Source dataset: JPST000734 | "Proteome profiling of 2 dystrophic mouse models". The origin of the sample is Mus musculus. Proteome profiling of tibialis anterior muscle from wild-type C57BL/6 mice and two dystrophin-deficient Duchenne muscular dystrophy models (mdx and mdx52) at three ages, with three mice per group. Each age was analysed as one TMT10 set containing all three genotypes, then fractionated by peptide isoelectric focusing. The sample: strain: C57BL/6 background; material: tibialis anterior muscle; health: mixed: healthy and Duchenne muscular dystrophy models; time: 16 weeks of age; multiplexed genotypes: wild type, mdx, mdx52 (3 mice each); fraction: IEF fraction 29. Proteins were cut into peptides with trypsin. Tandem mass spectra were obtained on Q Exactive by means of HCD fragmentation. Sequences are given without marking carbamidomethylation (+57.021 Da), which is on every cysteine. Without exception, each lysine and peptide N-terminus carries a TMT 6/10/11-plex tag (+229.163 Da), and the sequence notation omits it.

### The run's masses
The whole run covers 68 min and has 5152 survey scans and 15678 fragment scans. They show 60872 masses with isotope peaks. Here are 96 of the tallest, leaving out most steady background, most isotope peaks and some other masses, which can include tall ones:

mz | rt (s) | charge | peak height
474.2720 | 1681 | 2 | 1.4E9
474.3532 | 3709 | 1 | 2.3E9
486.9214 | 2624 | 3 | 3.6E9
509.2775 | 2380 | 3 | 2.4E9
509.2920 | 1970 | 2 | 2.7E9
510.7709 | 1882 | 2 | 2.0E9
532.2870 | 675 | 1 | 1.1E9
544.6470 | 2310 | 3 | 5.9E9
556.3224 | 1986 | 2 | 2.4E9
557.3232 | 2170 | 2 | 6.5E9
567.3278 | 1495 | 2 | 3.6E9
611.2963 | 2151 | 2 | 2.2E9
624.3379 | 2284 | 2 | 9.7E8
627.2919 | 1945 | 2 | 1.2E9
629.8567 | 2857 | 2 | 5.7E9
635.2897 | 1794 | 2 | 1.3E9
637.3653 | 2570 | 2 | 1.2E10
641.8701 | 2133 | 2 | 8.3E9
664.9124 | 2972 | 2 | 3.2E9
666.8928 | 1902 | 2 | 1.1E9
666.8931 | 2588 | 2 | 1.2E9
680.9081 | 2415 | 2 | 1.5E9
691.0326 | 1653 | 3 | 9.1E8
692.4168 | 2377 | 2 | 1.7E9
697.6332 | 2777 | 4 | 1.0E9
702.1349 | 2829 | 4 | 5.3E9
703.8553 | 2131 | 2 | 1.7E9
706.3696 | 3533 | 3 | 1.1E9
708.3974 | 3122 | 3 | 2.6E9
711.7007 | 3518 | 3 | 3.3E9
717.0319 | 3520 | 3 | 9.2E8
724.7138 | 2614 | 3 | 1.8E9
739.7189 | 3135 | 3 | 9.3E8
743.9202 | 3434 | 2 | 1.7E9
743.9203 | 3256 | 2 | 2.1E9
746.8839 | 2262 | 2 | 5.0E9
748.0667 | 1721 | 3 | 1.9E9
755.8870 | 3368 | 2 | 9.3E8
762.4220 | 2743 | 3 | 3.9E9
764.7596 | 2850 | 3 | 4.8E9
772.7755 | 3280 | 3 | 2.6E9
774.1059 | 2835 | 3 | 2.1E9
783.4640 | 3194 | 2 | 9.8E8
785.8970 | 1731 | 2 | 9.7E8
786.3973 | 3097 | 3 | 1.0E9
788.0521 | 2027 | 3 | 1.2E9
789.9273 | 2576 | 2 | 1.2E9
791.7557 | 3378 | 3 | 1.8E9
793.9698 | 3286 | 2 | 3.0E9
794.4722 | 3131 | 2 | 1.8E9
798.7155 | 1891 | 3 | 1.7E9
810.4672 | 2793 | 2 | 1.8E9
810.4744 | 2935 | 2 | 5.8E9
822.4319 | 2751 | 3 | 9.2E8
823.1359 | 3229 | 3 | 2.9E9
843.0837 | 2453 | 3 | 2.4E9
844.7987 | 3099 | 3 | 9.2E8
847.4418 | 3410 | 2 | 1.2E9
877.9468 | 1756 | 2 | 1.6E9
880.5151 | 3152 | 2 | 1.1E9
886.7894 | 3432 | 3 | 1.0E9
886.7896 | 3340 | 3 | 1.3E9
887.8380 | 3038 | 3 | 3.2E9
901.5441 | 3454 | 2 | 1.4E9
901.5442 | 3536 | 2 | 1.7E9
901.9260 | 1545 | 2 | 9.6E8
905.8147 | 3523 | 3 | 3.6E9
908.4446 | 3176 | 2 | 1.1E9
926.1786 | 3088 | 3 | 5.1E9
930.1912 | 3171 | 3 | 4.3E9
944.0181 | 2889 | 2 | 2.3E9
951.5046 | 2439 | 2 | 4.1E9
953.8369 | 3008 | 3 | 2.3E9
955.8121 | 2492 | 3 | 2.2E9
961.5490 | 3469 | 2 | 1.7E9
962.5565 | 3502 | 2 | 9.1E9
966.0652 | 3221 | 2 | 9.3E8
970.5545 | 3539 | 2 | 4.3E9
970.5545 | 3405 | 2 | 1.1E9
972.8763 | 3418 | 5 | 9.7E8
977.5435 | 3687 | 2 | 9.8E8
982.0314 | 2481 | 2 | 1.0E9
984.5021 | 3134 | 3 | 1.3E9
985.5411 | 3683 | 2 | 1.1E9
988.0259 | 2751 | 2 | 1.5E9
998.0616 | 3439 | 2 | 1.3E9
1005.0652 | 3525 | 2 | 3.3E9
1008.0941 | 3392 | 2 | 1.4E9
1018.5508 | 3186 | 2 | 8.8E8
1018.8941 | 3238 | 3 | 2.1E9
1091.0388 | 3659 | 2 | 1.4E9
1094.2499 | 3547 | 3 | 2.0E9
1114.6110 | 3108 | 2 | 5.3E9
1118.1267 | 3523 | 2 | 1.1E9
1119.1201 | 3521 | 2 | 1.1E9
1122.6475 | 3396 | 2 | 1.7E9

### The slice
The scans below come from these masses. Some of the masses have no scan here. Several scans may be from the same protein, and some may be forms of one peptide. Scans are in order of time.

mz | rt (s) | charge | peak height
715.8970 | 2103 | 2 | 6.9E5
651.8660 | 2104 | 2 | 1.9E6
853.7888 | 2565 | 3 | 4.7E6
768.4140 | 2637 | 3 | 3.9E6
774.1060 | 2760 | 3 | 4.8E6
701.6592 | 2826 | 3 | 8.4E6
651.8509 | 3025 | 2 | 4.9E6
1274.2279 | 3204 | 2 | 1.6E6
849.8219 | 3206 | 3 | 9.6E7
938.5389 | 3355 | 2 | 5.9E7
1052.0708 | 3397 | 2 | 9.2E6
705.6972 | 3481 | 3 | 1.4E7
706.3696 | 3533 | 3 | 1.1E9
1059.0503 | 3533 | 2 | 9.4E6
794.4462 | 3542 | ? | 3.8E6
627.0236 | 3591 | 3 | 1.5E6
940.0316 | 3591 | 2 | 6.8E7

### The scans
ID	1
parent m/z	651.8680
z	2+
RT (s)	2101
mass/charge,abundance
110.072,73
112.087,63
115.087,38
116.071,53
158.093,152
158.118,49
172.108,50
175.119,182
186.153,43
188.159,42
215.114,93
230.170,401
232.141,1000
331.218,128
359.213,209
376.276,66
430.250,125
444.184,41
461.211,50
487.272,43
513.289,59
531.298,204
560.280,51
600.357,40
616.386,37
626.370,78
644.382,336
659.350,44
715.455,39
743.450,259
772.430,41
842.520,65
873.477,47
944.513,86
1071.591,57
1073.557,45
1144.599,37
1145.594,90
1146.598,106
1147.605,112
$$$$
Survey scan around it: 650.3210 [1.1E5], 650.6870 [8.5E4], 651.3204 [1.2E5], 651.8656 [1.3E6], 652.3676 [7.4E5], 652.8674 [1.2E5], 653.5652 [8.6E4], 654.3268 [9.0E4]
Suggested sequence: EATLVVGGDGR
Conf.: 0.99
Close rivals: none
Ion assignments: 175.119 -> y1 +R; 232.141 -> y2 +G; 461.211 -> y5 +GGD; 560.280 -> y6 +V; 659.350 -> y7 +V; 772.430 -> y8 +L; 873.477 -> y9 +T; 944.513 -> y10 +A; 359.213 -> b1 +E; 430.250 -> b2 +A; 531.298 -> b3 +T; 644.382 -> b4 +L; 743.450 -> b5 +V; 842.520 -> b6 +V; 1071.591 -> b9 +GGD; 158.093 -> y1-NH3; 215.114 -> y2-NH3; 444.184 -> y5-NH3; 513.289 -> b3-H2O; 626.370 -> b4-H2O; 331.218 -> a1; 616.386 -> a4; 715.455 -> a5; 112.087 -> immonium R-NH3; 230.170 -> whole tag

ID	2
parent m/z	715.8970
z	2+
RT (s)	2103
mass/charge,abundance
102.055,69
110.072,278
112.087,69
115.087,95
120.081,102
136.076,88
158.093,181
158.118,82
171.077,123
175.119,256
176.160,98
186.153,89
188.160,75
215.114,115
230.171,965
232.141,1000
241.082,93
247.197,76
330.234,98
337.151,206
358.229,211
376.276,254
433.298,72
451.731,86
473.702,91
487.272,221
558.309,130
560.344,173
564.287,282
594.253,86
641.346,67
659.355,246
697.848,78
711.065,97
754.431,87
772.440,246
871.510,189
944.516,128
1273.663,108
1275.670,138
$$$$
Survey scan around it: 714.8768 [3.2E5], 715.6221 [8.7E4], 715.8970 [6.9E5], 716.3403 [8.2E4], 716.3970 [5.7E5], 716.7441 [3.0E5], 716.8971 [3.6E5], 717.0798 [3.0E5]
Against scan 1, this peptide measures about 128.06 Da heavier. Recurring here: scan 1's y1, y2 and y10. Shifted by that mass: scan 1's b1 to 487.272 (b2 here), b2 to 558.309 (b3 here), b3 to 659.355 (b4 here), b4 to 772.440 (b5 here), b5 to 871.510 (b6 here).
Suggested sequence: QEATLVVGGDGR
Conf.: 0.99
Close rivals: none
Ion assignments: 175.119 -> y1 +R; 232.141 -> y2 +G; 944.516 -> y10; 358.229 -> b1 +Q; 487.272 -> b2 +E; 558.309 -> b3 +A; 659.355 -> b4 +T; 772.440 -> b5 +L; 871.510 -> b6 +V; 158.093 -> y1-NH3; 215.114 -> y2-NH3; 641.346 -> b4-H2O; 754.431 -> b5-H2O; 330.234 -> a1; 102.055 -> immonium E; 112.087 -> immonium R-NH3; 230.171 -> whole tag

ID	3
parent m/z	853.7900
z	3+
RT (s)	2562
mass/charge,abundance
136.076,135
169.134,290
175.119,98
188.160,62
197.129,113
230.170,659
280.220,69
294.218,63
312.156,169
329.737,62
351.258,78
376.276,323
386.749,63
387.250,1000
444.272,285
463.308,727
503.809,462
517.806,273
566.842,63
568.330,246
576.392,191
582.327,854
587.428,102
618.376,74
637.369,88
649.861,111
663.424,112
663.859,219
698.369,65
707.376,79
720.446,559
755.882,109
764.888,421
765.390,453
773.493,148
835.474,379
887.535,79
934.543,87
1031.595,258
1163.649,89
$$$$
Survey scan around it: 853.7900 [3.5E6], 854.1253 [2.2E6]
Suggested sequence: KADNFEYSDPVDGSISK
Conf.: 0.99
Close rivals: none
Ion assignments: 376.276 -> y1 +K; 463.308 -> y2 +S; 576.392 -> y3 +I; 663.424 -> y4 +S; 720.446 -> y5 +G; 835.474 -> y6 +D; 934.543 -> y7 +V; 1031.595 -> y8 +P; 587.428 -> b1 +K; 294.218 -> b1 2+; 329.737 -> b2 2+ +A; 773.493 -> b3 +D; 387.250 -> b3 2+; 887.535 -> b4 +N; 444.272 -> b4 2+; 517.806 -> b5 2+ +F; 1163.649 -> b6 +E; 582.327 -> b6 2+; 663.859 -> b7 2+ +Y; 707.376 -> b8 2+ +S; 764.888 -> b9 2+ +D; 698.369 -> b8-H2O 2+; 755.882 -> b9-H2O 2+; 169.134 -> int PV-CO; 197.129 -> int PV; 312.156 -> int DPV; 136.076 -> immonium Y; 230.170 -> whole tag; 765.390 -> b9 2+ 13C

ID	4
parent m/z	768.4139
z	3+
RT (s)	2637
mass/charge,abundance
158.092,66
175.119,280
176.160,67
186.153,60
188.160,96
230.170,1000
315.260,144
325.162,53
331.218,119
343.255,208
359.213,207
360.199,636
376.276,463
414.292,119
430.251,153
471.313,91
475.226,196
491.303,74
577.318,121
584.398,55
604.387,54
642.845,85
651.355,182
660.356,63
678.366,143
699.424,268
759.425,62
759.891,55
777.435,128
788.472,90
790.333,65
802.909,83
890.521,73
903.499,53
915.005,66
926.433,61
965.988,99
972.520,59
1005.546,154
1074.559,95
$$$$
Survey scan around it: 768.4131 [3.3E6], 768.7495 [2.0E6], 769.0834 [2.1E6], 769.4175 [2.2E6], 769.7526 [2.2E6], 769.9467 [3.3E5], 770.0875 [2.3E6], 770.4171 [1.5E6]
Suggested sequence: LAGLDINKTEGE[Methyl]DDGQR
Conf.: 0.70
Close rivals: LAGLDINKTEGED[Methyl]DGQR (0.15)
The site of the modification is ambiguous.
Ion assignments for the leading candidate: 175.119 -> y1 +R; 360.199 -> y3 +GQ; 475.226 -> y4 +D; 790.333 -> y7 +GE[Methyl]D; 802.909 -> y12 2+; 343.255 -> b1 +L; 414.292 -> b2 +A; 471.313 -> b3 +G; 584.398 -> b4 +L; 699.424 -> b5 +D; 915.005 -> b13 2+; 972.520 -> b14 2+ +D; 158.092 -> y1-NH3; 315.260 -> a1; 230.170 -> whole tag

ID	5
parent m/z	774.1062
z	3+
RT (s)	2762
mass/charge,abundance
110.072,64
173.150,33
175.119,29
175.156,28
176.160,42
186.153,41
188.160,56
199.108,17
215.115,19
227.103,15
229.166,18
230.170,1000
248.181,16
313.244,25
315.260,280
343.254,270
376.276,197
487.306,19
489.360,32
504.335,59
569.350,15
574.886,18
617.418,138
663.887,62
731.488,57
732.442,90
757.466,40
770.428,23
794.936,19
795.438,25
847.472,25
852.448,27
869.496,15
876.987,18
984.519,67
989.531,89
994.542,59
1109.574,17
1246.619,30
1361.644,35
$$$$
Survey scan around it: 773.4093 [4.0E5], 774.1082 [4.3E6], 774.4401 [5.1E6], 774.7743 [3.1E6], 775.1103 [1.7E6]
Suggested sequence: IPEGEKVDFDDIQK
Conf.: 0.99
Close rivals: none
Ion assignments: 376.276 -> y1 +K; 504.335 -> y2 +Q; 617.418 -> y3 +I; 732.442 -> y4 +D; 847.472 -> y5 +D; 994.542 -> y6 +F; 1109.574 -> y7 +D; 989.531 -> y13 2+; 343.254 -> b1 +I; 569.350 -> b3 +PE; 663.887 -> b8 2+; 794.936 -> b10 2+ +FD; 852.448 -> b11 2+ +D; 487.306 -> y2-NH3; 315.260 -> a1; 199.108 -> int PE-CO; 227.103 -> int PE; 770.428 -> int PEGEK; 869.496 -> int PEGEKV; 230.170 -> whole tag; 795.438 -> b10 2+ 13C

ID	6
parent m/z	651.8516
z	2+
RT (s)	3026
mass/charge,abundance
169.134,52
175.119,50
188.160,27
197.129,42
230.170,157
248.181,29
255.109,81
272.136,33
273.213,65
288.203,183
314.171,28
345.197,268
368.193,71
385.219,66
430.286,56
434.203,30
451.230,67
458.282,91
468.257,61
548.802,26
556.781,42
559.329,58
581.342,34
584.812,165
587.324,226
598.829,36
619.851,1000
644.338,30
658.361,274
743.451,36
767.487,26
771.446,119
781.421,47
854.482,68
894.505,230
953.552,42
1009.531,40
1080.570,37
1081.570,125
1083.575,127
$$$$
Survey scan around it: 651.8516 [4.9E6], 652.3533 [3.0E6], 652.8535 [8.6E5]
Suggested sequence: DLEALM[Oxidation]LD[Dehydrated]R
Conf.: 0.90
Close rivals: none
Ion assignments: 175.119 -> y1 +R; 272.136 -> y2 +D[Dehydrated]; 385.219 -> y3 +L; 345.197 -> b1 +D; 458.282 -> b2 +L; 587.324 -> b3 +E; 658.361 -> b4 +A; 771.446 -> b5 +L; 255.109 -> y2-NH3; 368.193 -> y3-NH3; 468.257 -> y4-CH4SO; 581.342 -> y5-CH4SO; 314.171 -> y5-H2O 2+; 781.421 -> y7-CH4SO; 894.505 -> y8-CH4SO; 854.482 -> b6-CH4SO; 430.286 -> a2; 559.329 -> a3; 743.451 -> a5; 619.851 -> parent-CH4SO 2+; 230.170 -> whole tag

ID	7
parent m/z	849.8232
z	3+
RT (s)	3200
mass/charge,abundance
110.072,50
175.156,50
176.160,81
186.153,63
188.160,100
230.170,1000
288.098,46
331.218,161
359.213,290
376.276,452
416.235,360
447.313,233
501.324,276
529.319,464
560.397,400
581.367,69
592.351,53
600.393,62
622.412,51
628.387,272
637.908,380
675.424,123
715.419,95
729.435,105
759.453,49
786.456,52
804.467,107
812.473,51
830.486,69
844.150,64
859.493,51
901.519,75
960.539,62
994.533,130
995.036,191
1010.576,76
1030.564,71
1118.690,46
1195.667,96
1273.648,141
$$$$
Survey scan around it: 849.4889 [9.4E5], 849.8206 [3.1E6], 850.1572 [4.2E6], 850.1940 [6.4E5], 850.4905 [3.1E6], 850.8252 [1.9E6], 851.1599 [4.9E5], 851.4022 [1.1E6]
Suggested sequence: EGIVTTAEQDIKEDIAK
Conf.: 0.99
Close rivals: none
Ion assignments: 376.276 -> y1 +K; 447.313 -> y2 +A; 560.397 -> y3 +I; 675.424 -> y4 +D; 804.467 -> y5 +E; 581.367 -> y6 2+ +K; 637.908 -> y7 2+ +I; 759.453 -> y9 2+ +QD; 859.493 -> y11 2+ +AE; 960.539 -> y13 2+ +TT; 359.213 -> b1 +E; 416.235 -> b2 +G; 529.319 -> b3 +I; 628.387 -> b4 +V; 729.435 -> b5 +T; 830.486 -> b6 +T; 901.519 -> b7 +A; 1030.564 -> b8 +E; 1273.648 -> b10 +QD; 994.533 -> b14 2+; 786.456 -> y5-H2O; 812.473 -> b6-H2O; 331.218 -> a1; 501.324 -> a3; 600.393 -> a4; 844.150 -> parent-NH3 3+; 715.419 -> int DIKE; 230.170 -> whole tag; 995.036 -> b14 2+ 13C

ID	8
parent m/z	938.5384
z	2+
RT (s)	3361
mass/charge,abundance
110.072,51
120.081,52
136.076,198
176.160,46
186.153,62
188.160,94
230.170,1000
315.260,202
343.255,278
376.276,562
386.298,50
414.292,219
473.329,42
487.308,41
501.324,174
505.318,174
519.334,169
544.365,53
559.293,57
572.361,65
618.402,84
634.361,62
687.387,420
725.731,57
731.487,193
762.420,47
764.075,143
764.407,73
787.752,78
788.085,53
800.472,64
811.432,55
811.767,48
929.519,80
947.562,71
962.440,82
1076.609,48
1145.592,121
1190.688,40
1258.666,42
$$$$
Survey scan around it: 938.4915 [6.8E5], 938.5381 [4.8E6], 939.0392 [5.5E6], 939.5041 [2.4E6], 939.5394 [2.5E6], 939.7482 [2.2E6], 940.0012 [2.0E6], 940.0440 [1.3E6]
Suggested sequence: LASADIETDLLEK
Conf.: 0.75
Close rivals: none
Ion assignments: 376.276 -> y1 +K; 505.318 -> y2 +E; 618.402 -> y3 +L; 731.487 -> y4 +L; 947.562 -> y6 +TD; 1076.609 -> y7 +E; 343.255 -> b1 +L; 414.292 -> b2 +A; 501.324 -> b3 +S; 572.361 -> b4 +A; 687.387 -> b5 +D; 800.472 -> b6 +I; 929.519 -> b7 +E; 1145.592 -> b9 +TD; 1258.666 -> b10 +L; 487.308 -> y2-H2O; 315.260 -> a1; 386.298 -> a2; 473.329 -> a3; 544.365 -> a4; 230.170 -> whole tag

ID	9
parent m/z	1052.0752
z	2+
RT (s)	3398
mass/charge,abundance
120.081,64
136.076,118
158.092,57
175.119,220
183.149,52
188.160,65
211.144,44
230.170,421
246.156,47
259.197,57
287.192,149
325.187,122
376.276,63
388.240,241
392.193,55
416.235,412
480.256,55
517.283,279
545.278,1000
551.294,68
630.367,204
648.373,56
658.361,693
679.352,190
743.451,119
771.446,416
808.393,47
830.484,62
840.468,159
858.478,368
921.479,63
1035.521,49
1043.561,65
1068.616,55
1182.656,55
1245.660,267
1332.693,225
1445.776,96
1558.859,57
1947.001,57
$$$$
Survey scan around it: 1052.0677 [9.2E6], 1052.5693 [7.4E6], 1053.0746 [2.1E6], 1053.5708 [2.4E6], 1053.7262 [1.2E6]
Suggested sequence: GEELLSPLNLEQAAYAR
Conf.: 0.90
Close rivals: none
Ion assignments: 175.119 -> y1 +R; 246.156 -> y2 +A; 480.256 -> y4 +AY; 551.294 -> y5 +A; 679.352 -> y6 +Q; 808.393 -> y7 +E; 921.479 -> y8 +L; 1035.521 -> y9 +N; 1245.660 -> y11 +PL; 1332.693 -> y12 +S; 1445.776 -> y13 +L; 1558.859 -> y14 +L; 287.192 -> b1 +G; 416.235 -> b2 +E; 545.278 -> b3 +E; 658.361 -> b4 +L; 771.446 -> b5 +L; 858.478 -> b6 +S; 1068.616 -> b8 +PL; 1182.656 -> b9 +N; 158.092 -> y1-NH3; 392.193 -> y3-NH3; 840.468 -> b6-H2O; 259.197 -> a1; 388.240 -> a2; 517.283 -> a3; 630.367 -> a4; 743.451 -> a5; 830.484 -> a6; 1043.561 -> parent-NH3 2+; 183.149 -> int PL-CO; 211.144 -> int PL; 325.187 -> int PLN; 136.076 -> immonium Y; 230.170 -> whole tag

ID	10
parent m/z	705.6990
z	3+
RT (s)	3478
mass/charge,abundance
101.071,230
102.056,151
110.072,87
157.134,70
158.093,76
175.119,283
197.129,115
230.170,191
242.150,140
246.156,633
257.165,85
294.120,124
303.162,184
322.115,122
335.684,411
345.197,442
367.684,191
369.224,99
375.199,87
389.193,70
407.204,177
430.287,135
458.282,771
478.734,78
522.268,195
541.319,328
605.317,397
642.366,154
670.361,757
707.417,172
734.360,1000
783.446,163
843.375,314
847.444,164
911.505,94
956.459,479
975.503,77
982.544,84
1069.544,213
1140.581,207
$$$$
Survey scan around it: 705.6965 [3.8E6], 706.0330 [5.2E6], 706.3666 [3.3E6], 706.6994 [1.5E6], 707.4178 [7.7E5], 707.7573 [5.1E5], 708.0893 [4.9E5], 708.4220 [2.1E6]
Suggested sequence: DLM[Oxidation]ELQALID[Dehydrated]SHFEAR
Conf.: 0.75
Close rivals: DLM[Oxidation]ELQALIDS[Dehydrated]HFEAR (0.15)
The site of the modification is ambiguous.
Ion assignments for the leading candidate: 175.119 -> y1 +R; 246.156 -> y2 +A; 375.199 -> y3 +E; 522.268 -> y4 +F; 843.375 -> y7 +D[Dehydrated]SH; 956.459 -> y8 +I; 478.734 -> y8 2+; 1069.544 -> y9 +L; 1140.581 -> y10 +A; 345.197 -> b1 +D; 458.282 -> b2 +L; 605.317 -> b3 +M[Oxidation]; 734.360 -> b4 +E; 847.444 -> b5 +L; 975.503 -> b6 +Q; 158.093 -> y1-NH3; 541.319 -> b3-CH4SO; 670.361 -> b4-CH4SO; 783.446 -> b5-CH4SO; 911.505 -> b6-CH4SO; 982.544 -> b7-CH4SO; 430.287 -> a2; 242.150 -> int LQ; 322.115 -> int D[Dehydrated]SH; 101.071 -> immonium Q; 102.056 -> immonium E; 110.072 -> immonium H; 230.170 -> whole tag

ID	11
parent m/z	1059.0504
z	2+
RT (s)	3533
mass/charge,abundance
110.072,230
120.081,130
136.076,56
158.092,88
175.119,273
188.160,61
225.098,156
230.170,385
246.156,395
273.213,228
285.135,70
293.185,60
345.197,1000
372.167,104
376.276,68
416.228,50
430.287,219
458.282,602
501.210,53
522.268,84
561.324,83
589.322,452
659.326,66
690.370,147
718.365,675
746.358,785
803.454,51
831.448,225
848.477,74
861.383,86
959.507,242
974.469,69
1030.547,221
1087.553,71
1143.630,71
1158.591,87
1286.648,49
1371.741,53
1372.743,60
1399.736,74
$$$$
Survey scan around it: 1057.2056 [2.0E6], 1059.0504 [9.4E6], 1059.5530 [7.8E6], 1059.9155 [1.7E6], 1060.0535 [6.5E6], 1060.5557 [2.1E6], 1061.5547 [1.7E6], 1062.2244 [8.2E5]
Suggested sequence: DLMELQALIDSHFEAR
Conf.: 0.99
Close rivals: none
Ion assignments: 175.119 -> y1 +R; 246.156 -> y2 +A; 522.268 -> y4 +FE; 659.326 -> y5 +H; 746.358 -> y6 +S; 861.383 -> y7 +D; 974.469 -> y8 +I; 1087.553 -> y9 +L; 1158.591 -> y10 +A; 1286.648 -> y11 +Q; 1399.736 -> y12 +L; 345.197 -> b1 +D; 458.282 -> b2 +L; 589.322 -> b3 +M; 718.365 -> b4 +E; 831.448 -> b5 +L; 959.507 -> b6 +Q; 1030.547 -> b7 +A; 1143.630 -> b8 +L; 1371.741 -> b10 +ID; 158.092 -> y1-NH3; 430.287 -> a2; 561.324 -> a3; 690.370 -> a4; 803.454 -> a5; 225.098 -> int SH; 285.135 -> int HF; 372.167 -> int SHF; 501.210 -> int SHFE; 110.072 -> immonium H; 120.081 -> immonium F; 230.170 -> whole tag; 1372.743 -> b10 13C

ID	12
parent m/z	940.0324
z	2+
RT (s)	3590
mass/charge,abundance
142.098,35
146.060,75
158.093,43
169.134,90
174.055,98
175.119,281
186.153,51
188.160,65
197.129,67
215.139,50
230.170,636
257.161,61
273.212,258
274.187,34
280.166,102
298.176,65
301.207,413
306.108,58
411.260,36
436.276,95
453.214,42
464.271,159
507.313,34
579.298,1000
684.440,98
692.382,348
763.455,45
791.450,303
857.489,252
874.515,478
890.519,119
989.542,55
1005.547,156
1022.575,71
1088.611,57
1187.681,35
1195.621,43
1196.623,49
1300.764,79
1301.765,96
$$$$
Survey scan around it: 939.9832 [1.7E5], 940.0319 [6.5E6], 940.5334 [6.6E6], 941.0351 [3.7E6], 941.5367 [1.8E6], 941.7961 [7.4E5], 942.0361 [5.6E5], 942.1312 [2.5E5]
Suggested sequence: AYDLVVDW[Trp->Kynurenin]PVTLVR
Conf.: 0.90
Close rivals: none
Ion assignments: 175.119 -> y1 +R; 274.187 -> y2 +V; 684.440 -> y6; 874.515 -> y7 +W[Trp->Kynurenin]; 989.542 -> y8 +D; 1088.611 -> y9 +V; 1187.681 -> y10 +V; 1300.764 -> y11 +L; 301.207 -> b1 +A; 464.271 -> b2 +Y; 579.298 -> b3 +D; 692.382 -> b4 +L; 791.450 -> b5 +V; 890.519 -> b6 +V; 1005.547 -> b7 +D; 1195.621 -> b8 +W[Trp->Kynurenin]; 158.093 -> y1-NH3; 257.161 -> y2-NH3; 857.489 -> y7-NH3; 273.212 -> a1; 436.276 -> a2; 763.455 -> a5; 169.134 -> int PV-CO; 197.129 -> int PV; 215.139 -> int TL; 280.166 -> int PVT-H2O; 298.176 -> int PVT; 306.108 -> int DW[Trp->Kynurenin]; 411.260 -> int PVTL; 230.170 -> whole tag; 1196.623 -> b8 13C; 1301.765 -> y11 13C

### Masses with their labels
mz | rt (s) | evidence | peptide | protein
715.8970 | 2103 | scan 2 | QEATLVVGGDGR | Pgm1
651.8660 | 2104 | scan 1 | EATLVVGGDGR | Pgm1
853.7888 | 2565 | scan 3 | KADNFEYSDPVDGSISK | Pgm1
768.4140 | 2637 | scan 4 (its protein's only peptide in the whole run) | LAGLDINKTEGE[Methyl]DDGQR (site uncertain) | Pkia (rests on one peptide)
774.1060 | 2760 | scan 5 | IPEGEKVDFDDIQK | Tnnt3
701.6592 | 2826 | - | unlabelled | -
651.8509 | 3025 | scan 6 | DLEALM[Oxidation]LD[Dehydrated]R | Pgm1
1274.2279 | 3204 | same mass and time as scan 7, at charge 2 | EGIVTTAEQDIKEDIAK | Trap1
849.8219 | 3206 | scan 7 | EGIVTTAEQDIKEDIAK | Trap1
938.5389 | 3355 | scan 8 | LASADIETDLLEK (uncertain) | -
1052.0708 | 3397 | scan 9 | GEELLSPLNLEQAAYAR | Myo1c
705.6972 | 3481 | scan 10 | DLM[Oxidation]ELQALID[Dehydrated]SHFEAR (site uncertain) | Tnnt3
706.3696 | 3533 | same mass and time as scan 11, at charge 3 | DLMELQALIDSHFEAR | Tnnt3
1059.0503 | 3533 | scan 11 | DLMELQALIDSHFEAR | Tnnt3
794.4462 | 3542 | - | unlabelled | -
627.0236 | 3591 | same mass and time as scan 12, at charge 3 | AYDLVVDW[Trp->Kynurenin]PVTLVR | Ndufb10
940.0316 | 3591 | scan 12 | AYDLVVDW[Trp->Kynurenin]PVTLVR | Ndufb10

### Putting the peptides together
- Scans 1, 2, 3 and 6: 4 peptides of Phosphoglucomutase-1 (Pgm1, Q9D0F9). These scans cover residues 53-64, 444-452 and 470-486 of its 562 residues.
- Scans 5, 10 and 11: 2 peptides of Troponin T, fast skeletal muscle (Tnnt3, Q9QZ47). These scans cover residues 62-75 and 81-96 of its 272 residues.